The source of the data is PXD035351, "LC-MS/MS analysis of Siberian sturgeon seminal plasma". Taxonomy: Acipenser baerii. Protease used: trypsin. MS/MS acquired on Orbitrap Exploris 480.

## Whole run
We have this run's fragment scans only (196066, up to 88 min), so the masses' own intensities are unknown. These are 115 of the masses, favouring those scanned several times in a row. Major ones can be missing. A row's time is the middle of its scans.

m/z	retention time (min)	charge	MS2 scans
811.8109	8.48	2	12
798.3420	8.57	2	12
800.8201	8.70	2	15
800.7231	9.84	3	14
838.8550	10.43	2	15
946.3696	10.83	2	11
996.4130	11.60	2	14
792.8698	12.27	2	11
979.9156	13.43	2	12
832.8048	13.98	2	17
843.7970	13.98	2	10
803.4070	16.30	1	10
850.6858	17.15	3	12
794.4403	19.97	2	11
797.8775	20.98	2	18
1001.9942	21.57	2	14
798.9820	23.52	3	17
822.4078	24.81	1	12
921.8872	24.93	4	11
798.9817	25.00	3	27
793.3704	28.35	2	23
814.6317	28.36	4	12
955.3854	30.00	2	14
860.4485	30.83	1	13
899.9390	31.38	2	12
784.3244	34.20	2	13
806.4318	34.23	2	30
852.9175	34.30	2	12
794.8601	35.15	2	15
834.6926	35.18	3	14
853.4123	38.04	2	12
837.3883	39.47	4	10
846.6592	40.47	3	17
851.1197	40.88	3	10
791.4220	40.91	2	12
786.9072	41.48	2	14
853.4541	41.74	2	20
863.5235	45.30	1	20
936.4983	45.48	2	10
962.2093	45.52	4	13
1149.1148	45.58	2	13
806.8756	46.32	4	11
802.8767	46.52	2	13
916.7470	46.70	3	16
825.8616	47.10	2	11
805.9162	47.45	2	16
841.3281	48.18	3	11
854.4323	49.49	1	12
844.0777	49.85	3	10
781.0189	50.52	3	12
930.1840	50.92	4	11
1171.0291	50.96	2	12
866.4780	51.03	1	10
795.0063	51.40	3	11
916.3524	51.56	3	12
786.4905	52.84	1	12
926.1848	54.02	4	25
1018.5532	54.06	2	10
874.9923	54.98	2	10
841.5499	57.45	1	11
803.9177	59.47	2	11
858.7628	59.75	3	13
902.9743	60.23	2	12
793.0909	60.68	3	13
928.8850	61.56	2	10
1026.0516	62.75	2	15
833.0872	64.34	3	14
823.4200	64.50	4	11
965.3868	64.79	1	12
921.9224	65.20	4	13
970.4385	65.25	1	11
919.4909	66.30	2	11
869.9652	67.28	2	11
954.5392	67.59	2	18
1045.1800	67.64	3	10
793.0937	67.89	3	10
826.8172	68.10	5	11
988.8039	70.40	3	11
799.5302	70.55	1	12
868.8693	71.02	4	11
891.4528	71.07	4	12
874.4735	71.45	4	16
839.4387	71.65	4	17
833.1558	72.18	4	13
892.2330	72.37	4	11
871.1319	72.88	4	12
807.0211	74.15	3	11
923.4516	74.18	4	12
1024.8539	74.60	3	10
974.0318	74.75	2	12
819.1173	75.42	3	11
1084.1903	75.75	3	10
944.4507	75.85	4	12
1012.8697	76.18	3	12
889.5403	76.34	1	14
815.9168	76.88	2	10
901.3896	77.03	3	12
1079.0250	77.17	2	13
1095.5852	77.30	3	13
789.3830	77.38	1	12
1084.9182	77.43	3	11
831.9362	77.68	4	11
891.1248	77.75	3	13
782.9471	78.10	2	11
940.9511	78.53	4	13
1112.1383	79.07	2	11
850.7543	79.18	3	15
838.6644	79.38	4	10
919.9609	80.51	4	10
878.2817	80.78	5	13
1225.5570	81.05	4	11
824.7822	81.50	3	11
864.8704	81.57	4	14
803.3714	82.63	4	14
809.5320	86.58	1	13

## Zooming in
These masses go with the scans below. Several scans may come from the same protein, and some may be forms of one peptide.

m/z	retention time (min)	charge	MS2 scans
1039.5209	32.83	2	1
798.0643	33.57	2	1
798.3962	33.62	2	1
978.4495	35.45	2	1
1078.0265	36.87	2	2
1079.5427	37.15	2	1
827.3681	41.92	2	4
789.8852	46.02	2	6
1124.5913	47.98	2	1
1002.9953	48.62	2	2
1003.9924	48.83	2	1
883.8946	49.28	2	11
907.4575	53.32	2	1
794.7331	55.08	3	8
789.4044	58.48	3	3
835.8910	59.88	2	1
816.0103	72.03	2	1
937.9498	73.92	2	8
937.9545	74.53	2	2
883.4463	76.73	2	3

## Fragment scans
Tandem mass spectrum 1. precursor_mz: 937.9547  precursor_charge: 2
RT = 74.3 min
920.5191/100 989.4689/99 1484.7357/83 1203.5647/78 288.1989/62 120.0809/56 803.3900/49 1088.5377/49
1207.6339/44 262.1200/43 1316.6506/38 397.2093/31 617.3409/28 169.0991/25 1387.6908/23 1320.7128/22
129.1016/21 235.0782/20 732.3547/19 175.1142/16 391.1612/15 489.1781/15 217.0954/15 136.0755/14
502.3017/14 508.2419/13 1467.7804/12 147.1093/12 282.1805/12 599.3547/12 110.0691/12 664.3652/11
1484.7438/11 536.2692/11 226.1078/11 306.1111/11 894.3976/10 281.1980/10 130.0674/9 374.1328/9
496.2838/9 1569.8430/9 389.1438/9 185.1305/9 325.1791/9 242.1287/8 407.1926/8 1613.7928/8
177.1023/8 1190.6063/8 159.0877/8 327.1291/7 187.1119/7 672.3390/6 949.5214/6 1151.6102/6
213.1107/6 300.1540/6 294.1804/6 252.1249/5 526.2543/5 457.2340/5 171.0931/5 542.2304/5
Fragment matches: 989.47 y8; 1484.74 y13; 1203.56 y10; 288.20 y2; 120.08 imm(F); 803.39 y7; 1088.54 y9; 262.12 b2; 1316.65 y11; 397.21 int(PALD); 169.10 int(PA); 1387.69 y12; 732.35 y6; 391.16 b3; 502.30 y4; 282.18 int(PAL); 374.13 b3-NH3; 185.13 int(AL); 1613.79 y14; 672.34 b6; 300.15 int(ALD); 542.23 b5-NH3
Best candidate: FNEPALDVWADDVDLR [confident, 99%]

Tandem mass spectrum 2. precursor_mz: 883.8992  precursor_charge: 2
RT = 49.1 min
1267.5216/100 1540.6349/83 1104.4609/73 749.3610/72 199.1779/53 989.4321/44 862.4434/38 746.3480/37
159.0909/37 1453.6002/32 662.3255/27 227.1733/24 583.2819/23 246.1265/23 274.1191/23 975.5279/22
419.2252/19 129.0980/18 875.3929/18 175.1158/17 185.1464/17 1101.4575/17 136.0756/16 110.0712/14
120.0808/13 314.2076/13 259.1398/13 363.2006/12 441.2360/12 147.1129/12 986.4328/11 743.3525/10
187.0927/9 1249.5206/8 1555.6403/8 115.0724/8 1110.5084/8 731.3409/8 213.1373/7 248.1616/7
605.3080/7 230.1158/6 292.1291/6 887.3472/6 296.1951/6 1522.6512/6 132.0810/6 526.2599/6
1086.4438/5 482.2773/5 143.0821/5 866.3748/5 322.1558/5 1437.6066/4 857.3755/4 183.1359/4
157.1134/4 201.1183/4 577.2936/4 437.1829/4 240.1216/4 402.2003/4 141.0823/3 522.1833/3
Fragment matches: 1267.52 y10; 1540.63 y12; 1104.46 y9; 199.18 a2; 989.43 y8; 746.35 y6; 159.09 imm(W); 1453.60 y11; 227.17 b2; 583.28 y5; 274.12 int(SW); 875.39 y7; 175.12 y1; 136.08 imm(Y); 314.21 b3; 259.14 y2-NH3; 363.20 y3; 1249.52 y10-H2O; 296.20 b3-H2O; 526.26 y4; 1086.44 y9-H2O; 482.28 b4-H2O; 857.38 y7-H2O; 437.18 int(SWY); 522.18 int(YDNE)
Best candidate: LISWYDNEYGYSTR [confident, 99%]

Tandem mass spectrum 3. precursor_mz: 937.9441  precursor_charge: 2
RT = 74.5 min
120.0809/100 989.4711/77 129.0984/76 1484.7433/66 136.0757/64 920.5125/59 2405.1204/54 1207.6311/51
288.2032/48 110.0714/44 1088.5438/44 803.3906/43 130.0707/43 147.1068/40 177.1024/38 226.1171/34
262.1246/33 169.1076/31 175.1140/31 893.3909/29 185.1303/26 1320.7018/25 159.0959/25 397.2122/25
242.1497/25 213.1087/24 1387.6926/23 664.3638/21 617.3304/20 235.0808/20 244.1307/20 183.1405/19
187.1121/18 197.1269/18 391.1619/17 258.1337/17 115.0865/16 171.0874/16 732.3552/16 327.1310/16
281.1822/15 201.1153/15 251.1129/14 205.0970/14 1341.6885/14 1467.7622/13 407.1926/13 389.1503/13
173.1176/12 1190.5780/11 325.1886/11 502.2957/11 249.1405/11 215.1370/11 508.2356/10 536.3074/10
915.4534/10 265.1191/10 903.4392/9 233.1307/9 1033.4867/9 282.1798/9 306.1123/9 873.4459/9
Same precursor as scan 1 and at about the same time. Shared peaks include scan 1's y2, y4, y6, y7, y8, y9, y12 and y13.
Fragment matches: 120.08 imm(F); 989.47 y8; 1484.74 y13; 288.20 y2; 1088.54 y9; 803.39 y7; 397.21 int(PALD); 1387.69 y12; 617.33 y5; 391.16 b3; 732.36 y6; 502.30 y4; 282.18 int(PAL)
Best candidate: FNEPALDVWADDVDLR [confident, 99%]

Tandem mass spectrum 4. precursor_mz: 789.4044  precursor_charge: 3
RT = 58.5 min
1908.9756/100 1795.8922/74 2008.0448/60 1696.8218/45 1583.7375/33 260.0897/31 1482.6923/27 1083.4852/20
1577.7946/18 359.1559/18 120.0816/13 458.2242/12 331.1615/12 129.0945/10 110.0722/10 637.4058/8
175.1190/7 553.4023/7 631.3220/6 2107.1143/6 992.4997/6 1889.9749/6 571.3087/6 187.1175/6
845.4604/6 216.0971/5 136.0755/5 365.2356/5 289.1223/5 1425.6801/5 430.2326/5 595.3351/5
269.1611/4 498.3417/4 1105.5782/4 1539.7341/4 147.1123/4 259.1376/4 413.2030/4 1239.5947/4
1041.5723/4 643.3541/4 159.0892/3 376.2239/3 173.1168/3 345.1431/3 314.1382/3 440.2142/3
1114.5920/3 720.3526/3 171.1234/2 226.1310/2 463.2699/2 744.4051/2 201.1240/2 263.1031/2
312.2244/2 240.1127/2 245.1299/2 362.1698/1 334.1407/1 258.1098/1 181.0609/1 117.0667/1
Fragment matches: 1908.98 y17; 1795.89 y16; 2008.04 y18; 1696.82 y15; 1583.74 y14; 260.09 b3; 1482.69 y13; 1083.49 y10; 359.16 b4; 458.22 b5; 331.16 a4; 175.12 y1; 2107.11 y19; 571.31 b6; 216.10 int(TN); 136.08 imm(Y); 1425.68 y12; 430.23 a5; 1239.59 y11; 159.09 imm(W); 440.21 b5-H2O; 117.07 a2
Best candidate: SGDVVIVLTGWRPGSGYTNTMR [confident, 99%]

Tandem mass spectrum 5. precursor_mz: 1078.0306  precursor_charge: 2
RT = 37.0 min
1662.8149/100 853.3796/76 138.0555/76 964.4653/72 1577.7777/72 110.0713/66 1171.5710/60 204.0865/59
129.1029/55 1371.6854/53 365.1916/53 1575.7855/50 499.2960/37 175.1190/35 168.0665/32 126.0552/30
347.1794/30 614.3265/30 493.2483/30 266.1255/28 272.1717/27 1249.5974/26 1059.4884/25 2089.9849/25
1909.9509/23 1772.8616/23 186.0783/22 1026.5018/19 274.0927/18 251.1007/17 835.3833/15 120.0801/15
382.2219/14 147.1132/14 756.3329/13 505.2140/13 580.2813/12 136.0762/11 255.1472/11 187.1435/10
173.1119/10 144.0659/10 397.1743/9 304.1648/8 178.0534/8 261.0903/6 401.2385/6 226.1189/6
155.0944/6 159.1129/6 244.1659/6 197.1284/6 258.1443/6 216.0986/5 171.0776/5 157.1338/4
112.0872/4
Fragment matches: 1662.81 y16; 853.38 b8-H2O; 964.47 y18++; 110.07 imm(H); 1171.57 y11; 1371.69 y13; 365.19 b3; 1575.79 y15; 499.30 y4; 175.12 y1; 347.18 b3-H2O; 614.33 y5; 493.25 b4; 266.13 int(HQ); 272.17 y2; 1772.86 y17-H2O; 120.08 imm(F); 580.28 b5; 255.15 y2-NH3; 258.14 int(LSG); 216.10 int(QS); 112.09 imm(R-NH3)
Best candidate: NLHQSGFSLSGAQVDDNIPR [confident, 99%]

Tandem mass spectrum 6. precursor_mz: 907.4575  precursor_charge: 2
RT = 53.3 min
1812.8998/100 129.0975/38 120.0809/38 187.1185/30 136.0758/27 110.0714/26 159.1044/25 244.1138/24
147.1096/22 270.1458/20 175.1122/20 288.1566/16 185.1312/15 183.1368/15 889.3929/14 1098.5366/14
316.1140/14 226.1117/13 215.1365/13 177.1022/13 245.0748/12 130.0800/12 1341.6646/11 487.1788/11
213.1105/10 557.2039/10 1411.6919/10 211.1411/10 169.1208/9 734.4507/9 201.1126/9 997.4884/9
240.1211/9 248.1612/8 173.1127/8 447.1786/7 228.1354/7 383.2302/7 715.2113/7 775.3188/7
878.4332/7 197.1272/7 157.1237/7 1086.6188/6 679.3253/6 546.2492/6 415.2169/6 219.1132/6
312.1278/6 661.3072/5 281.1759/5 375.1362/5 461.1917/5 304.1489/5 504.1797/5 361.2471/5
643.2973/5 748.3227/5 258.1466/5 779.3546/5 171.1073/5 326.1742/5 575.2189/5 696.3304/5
Fragment matches: 136.08 imm(Y); 270.15 b3-H2O; 288.16 b3; 1098.54 y9; 734.45 y6; 997.49 y8; 248.16 y2; 383.23 b4-H2O; 361.25 y3
Best candidate: SVTIANQTNC[+45.9877]PLYITK selected as M+2 [probable, 90%]

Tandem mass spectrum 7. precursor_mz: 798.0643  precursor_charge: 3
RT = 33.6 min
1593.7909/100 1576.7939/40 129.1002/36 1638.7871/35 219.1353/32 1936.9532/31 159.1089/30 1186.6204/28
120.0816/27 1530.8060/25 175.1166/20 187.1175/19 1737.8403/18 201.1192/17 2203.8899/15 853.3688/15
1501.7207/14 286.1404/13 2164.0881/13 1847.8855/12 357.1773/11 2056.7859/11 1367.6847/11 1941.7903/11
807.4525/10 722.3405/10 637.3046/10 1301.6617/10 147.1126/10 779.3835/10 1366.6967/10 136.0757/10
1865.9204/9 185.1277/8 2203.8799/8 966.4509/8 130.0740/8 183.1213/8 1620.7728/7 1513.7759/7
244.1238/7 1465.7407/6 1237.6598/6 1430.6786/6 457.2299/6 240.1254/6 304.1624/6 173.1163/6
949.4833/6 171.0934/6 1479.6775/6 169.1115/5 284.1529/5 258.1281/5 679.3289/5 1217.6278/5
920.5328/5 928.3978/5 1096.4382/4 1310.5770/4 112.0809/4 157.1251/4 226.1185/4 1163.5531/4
Fragment matches: 1638.79 y14; 1936.95 y17; 1186.62 y10; 175.12 y1; 1737.84 y15; 1501.72 y13; 286.14 b3; 2164.09 y20; 1847.89 y16-H2O; 357.18 b4; 1301.66 y11; 1865.92 y16; 1620.77 y14-H2O; 1430.68 y12
Best candidate: DLGAVAQVHAEN[+0.9840]GDIIAEEQRR [probable, 95%]

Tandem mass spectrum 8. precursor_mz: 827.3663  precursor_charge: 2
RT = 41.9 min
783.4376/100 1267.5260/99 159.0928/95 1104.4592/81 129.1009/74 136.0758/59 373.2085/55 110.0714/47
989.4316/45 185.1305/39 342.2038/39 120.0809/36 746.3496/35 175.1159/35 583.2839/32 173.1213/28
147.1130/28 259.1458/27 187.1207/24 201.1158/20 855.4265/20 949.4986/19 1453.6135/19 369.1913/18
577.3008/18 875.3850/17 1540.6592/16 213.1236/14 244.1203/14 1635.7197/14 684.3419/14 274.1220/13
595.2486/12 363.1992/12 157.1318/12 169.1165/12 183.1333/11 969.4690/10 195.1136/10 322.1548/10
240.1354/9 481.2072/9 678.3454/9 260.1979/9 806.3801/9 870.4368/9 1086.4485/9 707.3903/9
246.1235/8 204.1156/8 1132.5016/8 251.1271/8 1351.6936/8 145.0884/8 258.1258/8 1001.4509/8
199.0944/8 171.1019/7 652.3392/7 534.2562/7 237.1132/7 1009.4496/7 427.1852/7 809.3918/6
Compared with scan 2, the neutral mass is about 113.07 Da lighter. Shared peaks include that scan's y3, y5, y6, y7, y8, y9, y10 and y11.
Fragment matches: 1267.53 y10; 159.09 imm(W); 1104.46 y9; 136.08 imm(Y); 989.43 y8; 746.35 y6; 175.12 y1; 583.28 y5; 1453.61 y11; 369.19 b3-H2O; 875.39 y7; 363.20 y3; 1086.45 y9-H2O
Best candidate: ISWYDNEYGYSTR [confident, 99%]

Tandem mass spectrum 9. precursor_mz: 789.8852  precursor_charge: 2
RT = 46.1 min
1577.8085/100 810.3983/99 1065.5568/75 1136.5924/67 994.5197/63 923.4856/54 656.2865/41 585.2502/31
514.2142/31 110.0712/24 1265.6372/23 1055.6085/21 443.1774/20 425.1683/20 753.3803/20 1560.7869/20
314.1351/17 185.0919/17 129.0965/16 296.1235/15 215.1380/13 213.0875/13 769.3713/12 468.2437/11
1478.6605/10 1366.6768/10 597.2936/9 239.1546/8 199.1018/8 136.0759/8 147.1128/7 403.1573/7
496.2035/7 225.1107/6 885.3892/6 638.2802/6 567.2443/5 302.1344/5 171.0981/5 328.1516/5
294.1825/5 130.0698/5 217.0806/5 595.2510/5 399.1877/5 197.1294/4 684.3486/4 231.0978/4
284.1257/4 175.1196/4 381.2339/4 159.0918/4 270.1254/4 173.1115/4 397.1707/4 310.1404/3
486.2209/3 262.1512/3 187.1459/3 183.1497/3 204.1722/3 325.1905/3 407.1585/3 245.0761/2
Fragment matches: 810.40 y8; 1065.56 y11; 1136.59 y12; 994.52 y10; 923.49 y9; 656.29 b7; 585.25 b6; 514.21 b5; 1265.64 y13; 443.18 b4; 425.17 b4-H2O; 753.38 y7; 314.14 b3; 185.09 a2; 296.12 b3-H2O; 213.09 b2; 769.37 b8; 468.24 y4; 1366.68 y14; 597.29 y5; 147.11 y1; 496.20 b5-H2O; 638.28 b7-H2O; 567.24 b6-H2O; 302.13 int(TEA); 328.15 int(PTE); 294.18 y2; 217.08 int(ES); 399.19 int(PTEA); 231.10 int(TE); 284.13 int(TEA-H2O); 310.14 int(PTE-H2O); 486.22 a5
Best candidate: DPTEAAAIGGVESSFK [confident, 99%]

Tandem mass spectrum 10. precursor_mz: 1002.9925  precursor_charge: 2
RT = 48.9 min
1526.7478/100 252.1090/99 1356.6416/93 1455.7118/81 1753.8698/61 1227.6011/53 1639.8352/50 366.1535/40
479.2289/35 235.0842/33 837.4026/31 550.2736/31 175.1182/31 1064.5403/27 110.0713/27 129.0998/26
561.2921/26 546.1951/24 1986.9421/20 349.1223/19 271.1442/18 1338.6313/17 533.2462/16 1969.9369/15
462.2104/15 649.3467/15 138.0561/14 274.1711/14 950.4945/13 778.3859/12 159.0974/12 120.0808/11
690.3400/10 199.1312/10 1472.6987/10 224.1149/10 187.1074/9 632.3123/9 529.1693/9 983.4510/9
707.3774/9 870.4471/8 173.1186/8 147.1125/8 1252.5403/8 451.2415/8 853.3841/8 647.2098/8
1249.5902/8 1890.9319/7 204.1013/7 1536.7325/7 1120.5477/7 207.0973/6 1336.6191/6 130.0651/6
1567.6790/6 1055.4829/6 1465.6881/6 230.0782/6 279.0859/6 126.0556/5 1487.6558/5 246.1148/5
Fragment matches: 1526.75 y13; 252.11 b2; 1356.64 y11; 1455.71 y12; 1753.87 y15; 1227.60 y10; 1639.84 y14; 366.15 b3; 479.23 b4; 235.08 b2-NH3; 837.40 y7; 550.27 b5; 175.12 y1; 1064.54 y9; 110.07 imm(H); 561.29 y5; 349.12 b3-NH3; 1338.63 y11-H2O; 533.25 b5-NH3; 462.21 b4-NH3; 649.35 b6; 950.49 y8; 778.39 b7; 120.08 imm(F); 690.34 y6; 224.11 a2; 632.31 b6-NH3; 451.24 a4; 1890.93 y16; 1055.48 b9
Best candidate: NHNLAVEYNIFEGTEVR [confident, 99%]

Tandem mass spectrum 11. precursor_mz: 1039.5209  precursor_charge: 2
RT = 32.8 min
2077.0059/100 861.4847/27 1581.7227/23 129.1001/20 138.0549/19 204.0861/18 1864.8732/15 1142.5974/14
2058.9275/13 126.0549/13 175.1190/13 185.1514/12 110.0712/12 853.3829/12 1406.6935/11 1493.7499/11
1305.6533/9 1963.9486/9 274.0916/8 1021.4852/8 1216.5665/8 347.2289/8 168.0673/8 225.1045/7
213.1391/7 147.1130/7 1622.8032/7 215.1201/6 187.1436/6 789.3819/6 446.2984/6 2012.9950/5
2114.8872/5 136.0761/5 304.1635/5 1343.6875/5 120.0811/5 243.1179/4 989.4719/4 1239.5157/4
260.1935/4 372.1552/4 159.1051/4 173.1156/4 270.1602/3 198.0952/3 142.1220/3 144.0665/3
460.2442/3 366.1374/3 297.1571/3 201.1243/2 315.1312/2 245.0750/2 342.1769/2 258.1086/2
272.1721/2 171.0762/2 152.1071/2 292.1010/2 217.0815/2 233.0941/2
Fragment matches: no assignments
Best candidate: not identified

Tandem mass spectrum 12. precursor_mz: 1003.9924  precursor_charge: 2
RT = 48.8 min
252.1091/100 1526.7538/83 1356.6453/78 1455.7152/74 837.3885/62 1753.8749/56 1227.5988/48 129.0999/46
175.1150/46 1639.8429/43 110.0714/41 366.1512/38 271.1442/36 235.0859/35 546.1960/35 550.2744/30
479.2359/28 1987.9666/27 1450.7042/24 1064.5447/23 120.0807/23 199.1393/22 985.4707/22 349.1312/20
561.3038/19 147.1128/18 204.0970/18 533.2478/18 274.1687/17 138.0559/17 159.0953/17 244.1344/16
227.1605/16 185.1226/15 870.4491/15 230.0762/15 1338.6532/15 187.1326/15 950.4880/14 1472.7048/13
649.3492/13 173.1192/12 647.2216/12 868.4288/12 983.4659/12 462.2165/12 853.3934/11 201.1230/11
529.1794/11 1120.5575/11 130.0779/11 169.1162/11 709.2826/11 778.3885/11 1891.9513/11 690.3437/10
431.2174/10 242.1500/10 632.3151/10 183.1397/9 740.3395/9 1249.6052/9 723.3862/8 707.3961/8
Fragment matches: 252.11 b2; 1526.75 y13; 1356.65 y11; 1455.72 y12; 1753.87 y15; 1227.60 y10; 1639.84 y14; 110.07 imm(H); 366.15 b3; 235.09 b2-NH3; 550.27 b5; 479.24 b4; 1064.54 y9; 120.08 imm(F); 349.13 b3-NH3; 561.30 y5; 533.25 b5-NH3; 1338.65 y11-H2O; 950.49 y8; 649.35 b6; 868.43 y15-H2O++; 462.22 b4-NH3; 778.39 b7; 690.34 y6; 632.32 b6-NH3
Best candidate: NHNLAVEYNIFEGTEVR selected as M+2 [confident, 99%]

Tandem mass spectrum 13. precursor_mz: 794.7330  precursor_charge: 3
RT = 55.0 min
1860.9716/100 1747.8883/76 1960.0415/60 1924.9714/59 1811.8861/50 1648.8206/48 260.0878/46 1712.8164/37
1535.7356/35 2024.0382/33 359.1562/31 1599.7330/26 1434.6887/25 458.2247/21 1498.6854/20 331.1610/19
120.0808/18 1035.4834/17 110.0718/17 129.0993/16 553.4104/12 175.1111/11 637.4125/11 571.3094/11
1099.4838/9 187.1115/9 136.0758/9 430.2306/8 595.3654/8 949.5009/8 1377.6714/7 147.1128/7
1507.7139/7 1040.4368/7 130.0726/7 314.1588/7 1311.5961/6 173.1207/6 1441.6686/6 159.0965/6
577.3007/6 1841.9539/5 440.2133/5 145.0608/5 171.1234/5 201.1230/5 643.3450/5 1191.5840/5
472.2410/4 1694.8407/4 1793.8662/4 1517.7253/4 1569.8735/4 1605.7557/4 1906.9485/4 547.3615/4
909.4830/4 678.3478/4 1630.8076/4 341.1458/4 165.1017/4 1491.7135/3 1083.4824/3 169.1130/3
Against scan 4, this peptide measures about 15.99 Da heavier. Shared peaks include that scan's b3, b4, b5 and b6. Shifted by that mass: that scan's y10 to 1099.48, y12 to 1441.67, y13 to 1498.69, y14 to 1599.73, y15 to 1712.82.
Fragment matches: 1860.97 y17-CH4SO; 1747.89 y16-CH4SO; 1960.04 y18-CH4SO; 1924.97 y17; 1811.89 y16; 1648.82 y15-CH4SO; 260.09 b3; 1712.82 y15; 1535.74 y14-CH4SO; 2024.04 y18; 359.16 b4; 1599.73 y14; 1434.69 y13-CH4SO; 458.22 b5; 1498.69 y13; 331.16 a4; 1035.48 y10-CH4SO; 571.31 b6; 1099.48 y10; 136.08 imm(Y); 430.23 a5; 1377.67 y12-CH4SO; 1441.67 y12; 440.21 b5-H2O; 145.06 b2; 1191.58 y11-CH4SO; 1793.87 y16-H2O; 1906.95 y17-H2O; 341.15 b4-H2O
Best candidate: SGDVVIVLTGWRPGSGYTNTM[+15.9949]R [probable, 90%]

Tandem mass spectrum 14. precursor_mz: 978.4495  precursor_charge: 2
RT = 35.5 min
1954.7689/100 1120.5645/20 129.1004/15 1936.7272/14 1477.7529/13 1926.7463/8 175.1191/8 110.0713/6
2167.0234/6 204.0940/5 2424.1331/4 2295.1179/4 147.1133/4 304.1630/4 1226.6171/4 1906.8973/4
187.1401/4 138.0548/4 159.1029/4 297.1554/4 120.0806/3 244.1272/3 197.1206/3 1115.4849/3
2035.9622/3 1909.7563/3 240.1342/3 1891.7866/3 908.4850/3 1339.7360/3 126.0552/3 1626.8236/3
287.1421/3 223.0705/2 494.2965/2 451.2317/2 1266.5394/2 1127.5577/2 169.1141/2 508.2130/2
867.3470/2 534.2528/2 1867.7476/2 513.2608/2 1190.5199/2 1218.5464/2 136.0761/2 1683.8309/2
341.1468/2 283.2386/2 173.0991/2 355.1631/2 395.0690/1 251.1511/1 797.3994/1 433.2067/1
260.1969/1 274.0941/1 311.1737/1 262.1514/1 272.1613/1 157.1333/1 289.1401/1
Fragment matches: 175.12 y1; 304.16 y2; 120.08 imm(F); 244.13 b2; 534.25 y4; 433.21 y3
Best candidate: KDC[+45.9877]FTLIPEGTNGTEER [likely, 70%]

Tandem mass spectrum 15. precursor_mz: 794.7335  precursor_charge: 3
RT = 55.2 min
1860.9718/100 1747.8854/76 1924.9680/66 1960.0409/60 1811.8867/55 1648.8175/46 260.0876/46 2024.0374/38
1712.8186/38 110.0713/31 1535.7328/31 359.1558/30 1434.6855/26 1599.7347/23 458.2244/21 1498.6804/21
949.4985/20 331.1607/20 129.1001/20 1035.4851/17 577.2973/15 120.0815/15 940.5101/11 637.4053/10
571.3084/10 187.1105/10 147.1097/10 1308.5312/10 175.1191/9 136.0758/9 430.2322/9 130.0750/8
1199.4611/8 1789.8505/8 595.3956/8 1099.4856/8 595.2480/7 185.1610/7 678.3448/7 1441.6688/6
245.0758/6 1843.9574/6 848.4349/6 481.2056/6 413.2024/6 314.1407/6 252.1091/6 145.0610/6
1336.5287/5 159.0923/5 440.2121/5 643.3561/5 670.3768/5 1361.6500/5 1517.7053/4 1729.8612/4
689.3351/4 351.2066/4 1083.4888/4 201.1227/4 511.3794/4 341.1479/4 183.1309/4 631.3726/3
The same precursor as scan 13 and at about the same time. Shared peaks include scan 13's y10, y12, y13, y14, y15, y16, y17 and y18.
Fragment matches: 1860.97 y17-CH4SO; 1747.89 y16-CH4SO; 1924.97 y17; 1960.04 y18-CH4SO; 1811.89 y16; 1648.82 y15-CH4SO; 260.09 b3; 2024.04 y18; 1712.82 y15; 1535.73 y14-CH4SO; 359.16 b4; 1434.69 y13-CH4SO; 1599.73 y14; 458.22 b5; 1498.68 y13; 331.16 a4; 1035.49 y10-CH4SO; 571.31 b6; 175.12 y1; 136.08 imm(Y); 430.23 a5; 1099.49 y10; 1441.67 y12; 145.06 b2; 159.09 imm(W); 440.21 b5-H2O; 670.38 b7; 341.15 b4-H2O
Best candidate: SGDVVIVLTGWRPGSGYTNTM[+15.9949]R [probable, 95%]

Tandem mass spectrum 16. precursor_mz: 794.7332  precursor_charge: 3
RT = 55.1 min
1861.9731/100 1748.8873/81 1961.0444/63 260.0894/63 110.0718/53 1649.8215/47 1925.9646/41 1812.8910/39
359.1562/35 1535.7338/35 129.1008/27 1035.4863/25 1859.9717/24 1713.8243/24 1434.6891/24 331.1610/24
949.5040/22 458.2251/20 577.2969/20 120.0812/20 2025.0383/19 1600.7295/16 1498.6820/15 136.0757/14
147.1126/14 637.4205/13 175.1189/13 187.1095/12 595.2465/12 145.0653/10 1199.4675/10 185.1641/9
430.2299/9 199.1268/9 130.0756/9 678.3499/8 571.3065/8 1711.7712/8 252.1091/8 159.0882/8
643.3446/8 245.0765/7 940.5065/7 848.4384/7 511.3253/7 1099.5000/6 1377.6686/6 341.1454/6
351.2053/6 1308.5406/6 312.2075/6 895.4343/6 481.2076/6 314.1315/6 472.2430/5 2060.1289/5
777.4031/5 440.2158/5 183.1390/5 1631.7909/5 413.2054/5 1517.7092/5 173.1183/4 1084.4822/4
Fragment matches: 1861.97 b18; 260.09 b3; 359.16 b4; 331.16 a4; 458.23 b5; 1498.68 y13; 136.08 imm(Y); 175.12 y1; 430.23 a5; 571.31 b6; 1099.50 y10; 341.15 b4-H2O; 440.22 b5-H2O
Best candidate: SGDVVIVLTGWRP[+15.9949]GSGYTNTMR [unlikely, 20%]; else SGDVVIVLTGWRPGSGYTNTM[+15.9949]R [unlikely, 15%]
Same sequence; the site is what is uncertain.

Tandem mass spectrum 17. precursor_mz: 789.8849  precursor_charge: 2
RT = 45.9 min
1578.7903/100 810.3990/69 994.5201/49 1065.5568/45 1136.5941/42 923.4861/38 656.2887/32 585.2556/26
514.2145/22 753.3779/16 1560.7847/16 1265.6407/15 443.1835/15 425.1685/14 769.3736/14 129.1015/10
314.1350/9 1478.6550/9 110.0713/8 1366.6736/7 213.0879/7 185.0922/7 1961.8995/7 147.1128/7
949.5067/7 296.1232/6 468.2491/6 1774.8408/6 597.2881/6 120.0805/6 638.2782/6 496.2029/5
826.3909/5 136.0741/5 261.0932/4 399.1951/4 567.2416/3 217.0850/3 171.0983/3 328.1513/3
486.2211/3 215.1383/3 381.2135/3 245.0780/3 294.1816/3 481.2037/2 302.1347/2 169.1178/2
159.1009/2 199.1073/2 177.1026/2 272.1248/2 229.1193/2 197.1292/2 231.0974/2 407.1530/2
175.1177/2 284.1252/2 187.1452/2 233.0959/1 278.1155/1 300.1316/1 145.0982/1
Same precursor as scan 9 and at about the same time. Shared peaks include scan 9's y7, y8, y9, y10, y11, y12, y13 and y14.
Fragment matches: 810.40 y8; 994.52 y10; 1065.56 y11; 1136.59 y12; 923.49 y9; 656.29 b7; 585.26 b6; 514.21 b5; 753.38 y7; 1265.64 y13; 425.17 b4-H2O; 769.37 b8; 129.10 y1-H2O; 314.14 b3; 1366.67 y14; 213.09 b2; 185.09 a2; 147.11 y1; 296.12 b3-H2O; 468.25 y4; 597.29 y5; 120.08 imm(F); 638.28 b7-H2O; 496.20 b5-H2O; 826.39 b9; 567.24 b6-H2O; 328.15 int(PTE); 486.22 a5; 381.21 y3; 294.18 y2; 302.13 int(TEA); 199.11 int(PT); 272.12 int(EAA); 229.12 int(VE); 231.10 int(TE); 284.13 int(TEA-H2O)
Best candidate: DPTEAAAIGGVESSFK [confident, 99%]

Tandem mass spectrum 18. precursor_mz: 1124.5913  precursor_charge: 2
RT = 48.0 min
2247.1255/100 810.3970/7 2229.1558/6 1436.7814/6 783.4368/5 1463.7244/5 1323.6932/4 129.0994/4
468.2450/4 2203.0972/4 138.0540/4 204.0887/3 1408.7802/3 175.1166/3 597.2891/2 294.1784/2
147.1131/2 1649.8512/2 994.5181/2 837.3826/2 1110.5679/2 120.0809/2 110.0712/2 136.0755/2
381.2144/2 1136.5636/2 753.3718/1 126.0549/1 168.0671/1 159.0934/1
Fragment matches: 810.40 y8; 1436.78 b14; 783.44 b7; 1463.72 y15; 1323.69 b13; 468.25 y4; 1408.78 a14; 597.29 y5; 294.18 y2; 147.11 y1; 994.52 y10; 1110.57 b10; 120.08 imm(F); 381.21 y3; 753.37 y7
Best candidate: LSPLTRDPTEAAAIGGVESSFK selected as M+2 [confident, 99%]

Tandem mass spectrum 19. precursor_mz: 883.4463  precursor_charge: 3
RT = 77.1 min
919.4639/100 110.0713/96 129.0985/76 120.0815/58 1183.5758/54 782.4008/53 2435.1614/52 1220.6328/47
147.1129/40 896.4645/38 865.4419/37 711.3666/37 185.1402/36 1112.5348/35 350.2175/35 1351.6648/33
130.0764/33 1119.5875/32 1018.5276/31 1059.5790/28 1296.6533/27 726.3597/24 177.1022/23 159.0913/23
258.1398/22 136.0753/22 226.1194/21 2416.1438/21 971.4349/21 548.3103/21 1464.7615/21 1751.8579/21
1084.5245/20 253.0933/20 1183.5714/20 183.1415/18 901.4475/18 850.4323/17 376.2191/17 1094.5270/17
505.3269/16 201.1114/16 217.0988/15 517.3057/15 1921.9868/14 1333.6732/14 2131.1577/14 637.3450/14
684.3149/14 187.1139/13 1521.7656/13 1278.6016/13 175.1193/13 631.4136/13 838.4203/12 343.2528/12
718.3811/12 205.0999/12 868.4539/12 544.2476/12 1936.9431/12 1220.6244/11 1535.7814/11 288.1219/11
Fragment matches: 919.46 y8; 110.07 imm(H); 120.08 imm(F); 1183.58 b11; 782.40 y7; 2435.16 y22; 147.11 y1; 896.46 b8; 711.37 y6; 1112.53 b10; 350.22 b3; 1351.66 y12; 1119.59 y10; 1018.53 y9; 1296.65 b12; 726.36 b6; 258.14 y2-NH3; 136.08 imm(Y); 548.31 y5; 1464.76 y13; 1751.86 y16; 253.09 int(HD); 901.45 y8-H2O; 376.22 y3; 1094.53 b10-H2O; 1921.99 y18; 1333.67 y12-H2O; 1936.94 b18; 1220.62 y11; 1535.78 y14
Best candidate: VIHDNFGISEALMTTVHAYTATQK selected as M+1 [confident, 99%]

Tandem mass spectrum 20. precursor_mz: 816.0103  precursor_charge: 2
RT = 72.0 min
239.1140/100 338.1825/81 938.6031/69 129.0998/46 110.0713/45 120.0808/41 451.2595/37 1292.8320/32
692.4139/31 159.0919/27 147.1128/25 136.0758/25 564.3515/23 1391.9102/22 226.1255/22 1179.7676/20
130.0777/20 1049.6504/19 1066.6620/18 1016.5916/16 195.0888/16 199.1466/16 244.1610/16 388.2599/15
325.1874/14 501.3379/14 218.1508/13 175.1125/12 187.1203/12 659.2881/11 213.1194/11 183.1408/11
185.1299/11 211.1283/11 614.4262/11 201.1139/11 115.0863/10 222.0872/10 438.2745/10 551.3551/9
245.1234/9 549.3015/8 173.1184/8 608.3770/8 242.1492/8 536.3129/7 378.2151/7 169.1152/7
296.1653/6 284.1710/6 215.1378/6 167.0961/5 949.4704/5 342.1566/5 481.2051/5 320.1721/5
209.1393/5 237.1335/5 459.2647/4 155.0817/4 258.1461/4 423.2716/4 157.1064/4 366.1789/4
Fragment matches: 239.11 b2; 338.18 b3; 938.60 y9; 110.07 imm(H); 1292.83 y12; 692.41 b6; 147.11 y1; 564.35 b5; 1391.91 y13; 1049.65 y10-NH3; 1066.66 y10; 1016.59 b9; 388.26 y4; 325.19 int(PQV); 501.34 y5; 218.15 y2; 185.13 int(IA); 614.43 y6; 438.27 int(PQVI); 551.36 int(PQVIL); 608.38 int(PQVILG); 242.15 int(LQ); 320.17 b3-H2O; 209.14 int(HV-CO); 237.13 int(HV); 459.26 b8++
Best candidate: THVLLQPQVILGIAK selected as M+1 [probable, 90%]

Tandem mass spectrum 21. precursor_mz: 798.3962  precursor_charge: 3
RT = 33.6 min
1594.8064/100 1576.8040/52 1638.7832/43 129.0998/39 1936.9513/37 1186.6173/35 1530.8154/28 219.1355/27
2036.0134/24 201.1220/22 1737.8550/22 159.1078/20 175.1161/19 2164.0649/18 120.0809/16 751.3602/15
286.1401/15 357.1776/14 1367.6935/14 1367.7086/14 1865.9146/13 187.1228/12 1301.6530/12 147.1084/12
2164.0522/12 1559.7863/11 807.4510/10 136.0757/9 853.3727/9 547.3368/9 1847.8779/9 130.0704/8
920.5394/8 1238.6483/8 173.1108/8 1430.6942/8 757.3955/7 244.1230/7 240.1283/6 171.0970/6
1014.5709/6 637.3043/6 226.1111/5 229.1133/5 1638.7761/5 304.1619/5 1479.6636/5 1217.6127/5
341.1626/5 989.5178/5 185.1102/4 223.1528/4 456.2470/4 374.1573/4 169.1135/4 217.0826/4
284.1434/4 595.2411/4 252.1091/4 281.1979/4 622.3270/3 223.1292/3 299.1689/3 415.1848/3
Fragment matches: 1638.78 y14; 1936.95 y17; 1186.62 y10; 2036.01 y18; 201.12 a2; 1737.86 y15; 175.12 y1; 2164.06 y20; 751.36 y13++; 286.14 b3; 357.18 b4; 1865.91 y16; 1301.65 y11; 1430.69 y12; 1014.57 y8; 456.25 b5
Best candidate: DLGAVAQVHAEN[+0.9840]GDIIAEEQRR selected as M+1 [probable, 90%]

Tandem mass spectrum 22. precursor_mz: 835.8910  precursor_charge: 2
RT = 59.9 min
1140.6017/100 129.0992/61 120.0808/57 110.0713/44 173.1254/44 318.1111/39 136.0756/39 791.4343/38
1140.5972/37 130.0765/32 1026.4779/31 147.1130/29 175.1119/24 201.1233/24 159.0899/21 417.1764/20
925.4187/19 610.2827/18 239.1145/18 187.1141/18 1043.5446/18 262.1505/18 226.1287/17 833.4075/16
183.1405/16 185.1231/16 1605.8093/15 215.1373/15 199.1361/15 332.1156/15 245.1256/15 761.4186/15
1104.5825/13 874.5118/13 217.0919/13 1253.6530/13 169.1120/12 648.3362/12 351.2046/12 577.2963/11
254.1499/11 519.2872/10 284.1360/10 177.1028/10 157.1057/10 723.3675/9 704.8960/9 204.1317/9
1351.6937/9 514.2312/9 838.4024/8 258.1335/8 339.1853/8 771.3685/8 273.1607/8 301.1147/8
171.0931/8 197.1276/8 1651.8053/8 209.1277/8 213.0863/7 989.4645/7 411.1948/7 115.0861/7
Fragment matches: 120.08 imm(F); 173.13 a2; 1026.48 y10; 147.11 y1; 201.12 b2; 925.42 y9; 610.28 y6; 351.20 y3; 723.37 y7; 204.13 y2; 838.40 y8; 411.19 y8-NH3++
Best candidate: SLTDDLTSDISGDFGK [confident, 99%]

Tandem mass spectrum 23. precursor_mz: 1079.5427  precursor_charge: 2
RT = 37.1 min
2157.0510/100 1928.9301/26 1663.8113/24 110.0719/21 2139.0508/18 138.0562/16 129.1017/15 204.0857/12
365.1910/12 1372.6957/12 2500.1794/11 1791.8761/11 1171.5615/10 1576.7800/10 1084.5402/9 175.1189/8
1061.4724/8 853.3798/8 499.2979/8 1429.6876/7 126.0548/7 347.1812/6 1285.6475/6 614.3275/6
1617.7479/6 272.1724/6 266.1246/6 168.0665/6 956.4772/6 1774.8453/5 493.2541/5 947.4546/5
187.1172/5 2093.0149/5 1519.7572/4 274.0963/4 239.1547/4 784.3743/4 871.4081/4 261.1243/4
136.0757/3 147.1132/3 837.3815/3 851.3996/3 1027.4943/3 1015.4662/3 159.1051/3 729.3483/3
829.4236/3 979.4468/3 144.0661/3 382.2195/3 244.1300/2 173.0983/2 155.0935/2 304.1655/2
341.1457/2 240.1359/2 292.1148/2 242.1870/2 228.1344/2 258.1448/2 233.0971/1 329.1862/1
Fragment matches: 110.07 imm(H); 365.19 b3; 1171.56 y11; 1084.54 y10; 175.12 y1; 499.30 y4; 347.18 b3-H2O; 614.33 y5; 272.17 y2; 956.48 y8; 493.25 b4; 784.37 b7; 871.41 b8; 729.35 y6; 240.14 int(LSG-H2O); 228.13 b2; 258.14 int(LSG)
Best candidate: NLHQSGFSLSGAQVDDNIPR selected as M+3 [probable, 85%]; else NLHQSGFSLSGAQ[+0.9840]VDDNIPR selected as M+2 [unlikely, 15%]
A deamidated peptide is hard to tell from a heavier isotope of the unmodified one.

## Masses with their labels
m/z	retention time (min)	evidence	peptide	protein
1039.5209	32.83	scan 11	not assigned	-
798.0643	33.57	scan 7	DLGAVAQVHAEN[+0.9840]GDIIAEEQRR	DPYSL2
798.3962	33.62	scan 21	DLGAVAQVHAEN[+0.9840]GDIIAEEQRR selected as M+1	DPYSL2
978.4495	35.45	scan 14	KDC[+45.9877]FTLIPEGTNGTEER (uncertain)	DPYSL2, if the peptide is right
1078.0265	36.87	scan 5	NLHQSGFSLSGAQVDDNIPR	DPYSL2
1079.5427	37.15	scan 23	NLHQSGFSLSGAQVDDNIPR selected as M+3	DPYSL2
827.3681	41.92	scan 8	ISWYDNEYGYSTR	gapdh-2
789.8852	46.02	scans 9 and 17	DPTEAAAIGGVESSFK	Pyruvate kinase (A0A444UG02)
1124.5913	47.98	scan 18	LSPLTRDPTEAAAIGGVESSFK selected as M+2	Pyruvate kinase (A0A444UG02)
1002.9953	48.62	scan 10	NHNLAVEYNIFEGTEVR	DPYSL2
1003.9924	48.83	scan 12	NHNLAVEYNIFEGTEVR selected as M+2	DPYSL2
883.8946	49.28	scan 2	LISWYDNEYGYSTR	gapdh-2
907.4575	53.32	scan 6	SVTIANQTNC[+45.9877]PLYITK selected as M+2	DPYSL2
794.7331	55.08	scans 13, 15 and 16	SGDVVIVLTGWRPGSGYTNTM[+15.9949]R	Pyruvate kinase (A0A444UG02)
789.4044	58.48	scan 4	SGDVVIVLTGWRPGSGYTNTMR	Pyruvate kinase (A0A444UG02)
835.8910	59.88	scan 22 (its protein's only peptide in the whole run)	SLTDDLTSDISGDFGK	ANXA3 (rests on one peptide)
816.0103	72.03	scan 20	THVLLQPQVILGIAK selected as M+1	a variant or close relative of Serum albumin 2 (A0A662YVA5)
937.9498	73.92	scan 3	FNEPALDVWADDVDLR	Pyruvate kinase (A0A444UG02)
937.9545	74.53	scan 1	FNEPALDVWADDVDLR	Pyruvate kinase (A0A444UG02)
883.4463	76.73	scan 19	VIHDNFGISEALMTTVHAYTATQK selected as M+1	gapdh-2

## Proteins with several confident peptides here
- Scans 1, 3, 4, 9, 13, 15, 17 and 18: 4 peptides of Pyruvate kinase (EOD39_14395, A0A444UG02, Acipenser ruthenus). These scans cover residues 420-441, 493-508 and 524-545 of its 550 residues. Scan 16 may belong here too.
- Scans 2, 8 and 19: 3 peptides of Glyceraldehyde-3-phosphate dehydrogenase (gapdh-2, A0AAD8CQR7, Acipenser oxyrinchus). These scans cover residues 163-186 and 310-323 of its 335 residues.
- Scans 5, 6, 7, 10, 12, 21 and 23: 4 peptides of Dihydropyrimidinase-related protein 2 (DPYSL2, A0AAD8FSM0, Acipenser oxyrinchus). These scans cover residues 273-294, 322-337, 507-523 and 617-636 of its 656 residues. Scan 14 may belong here too.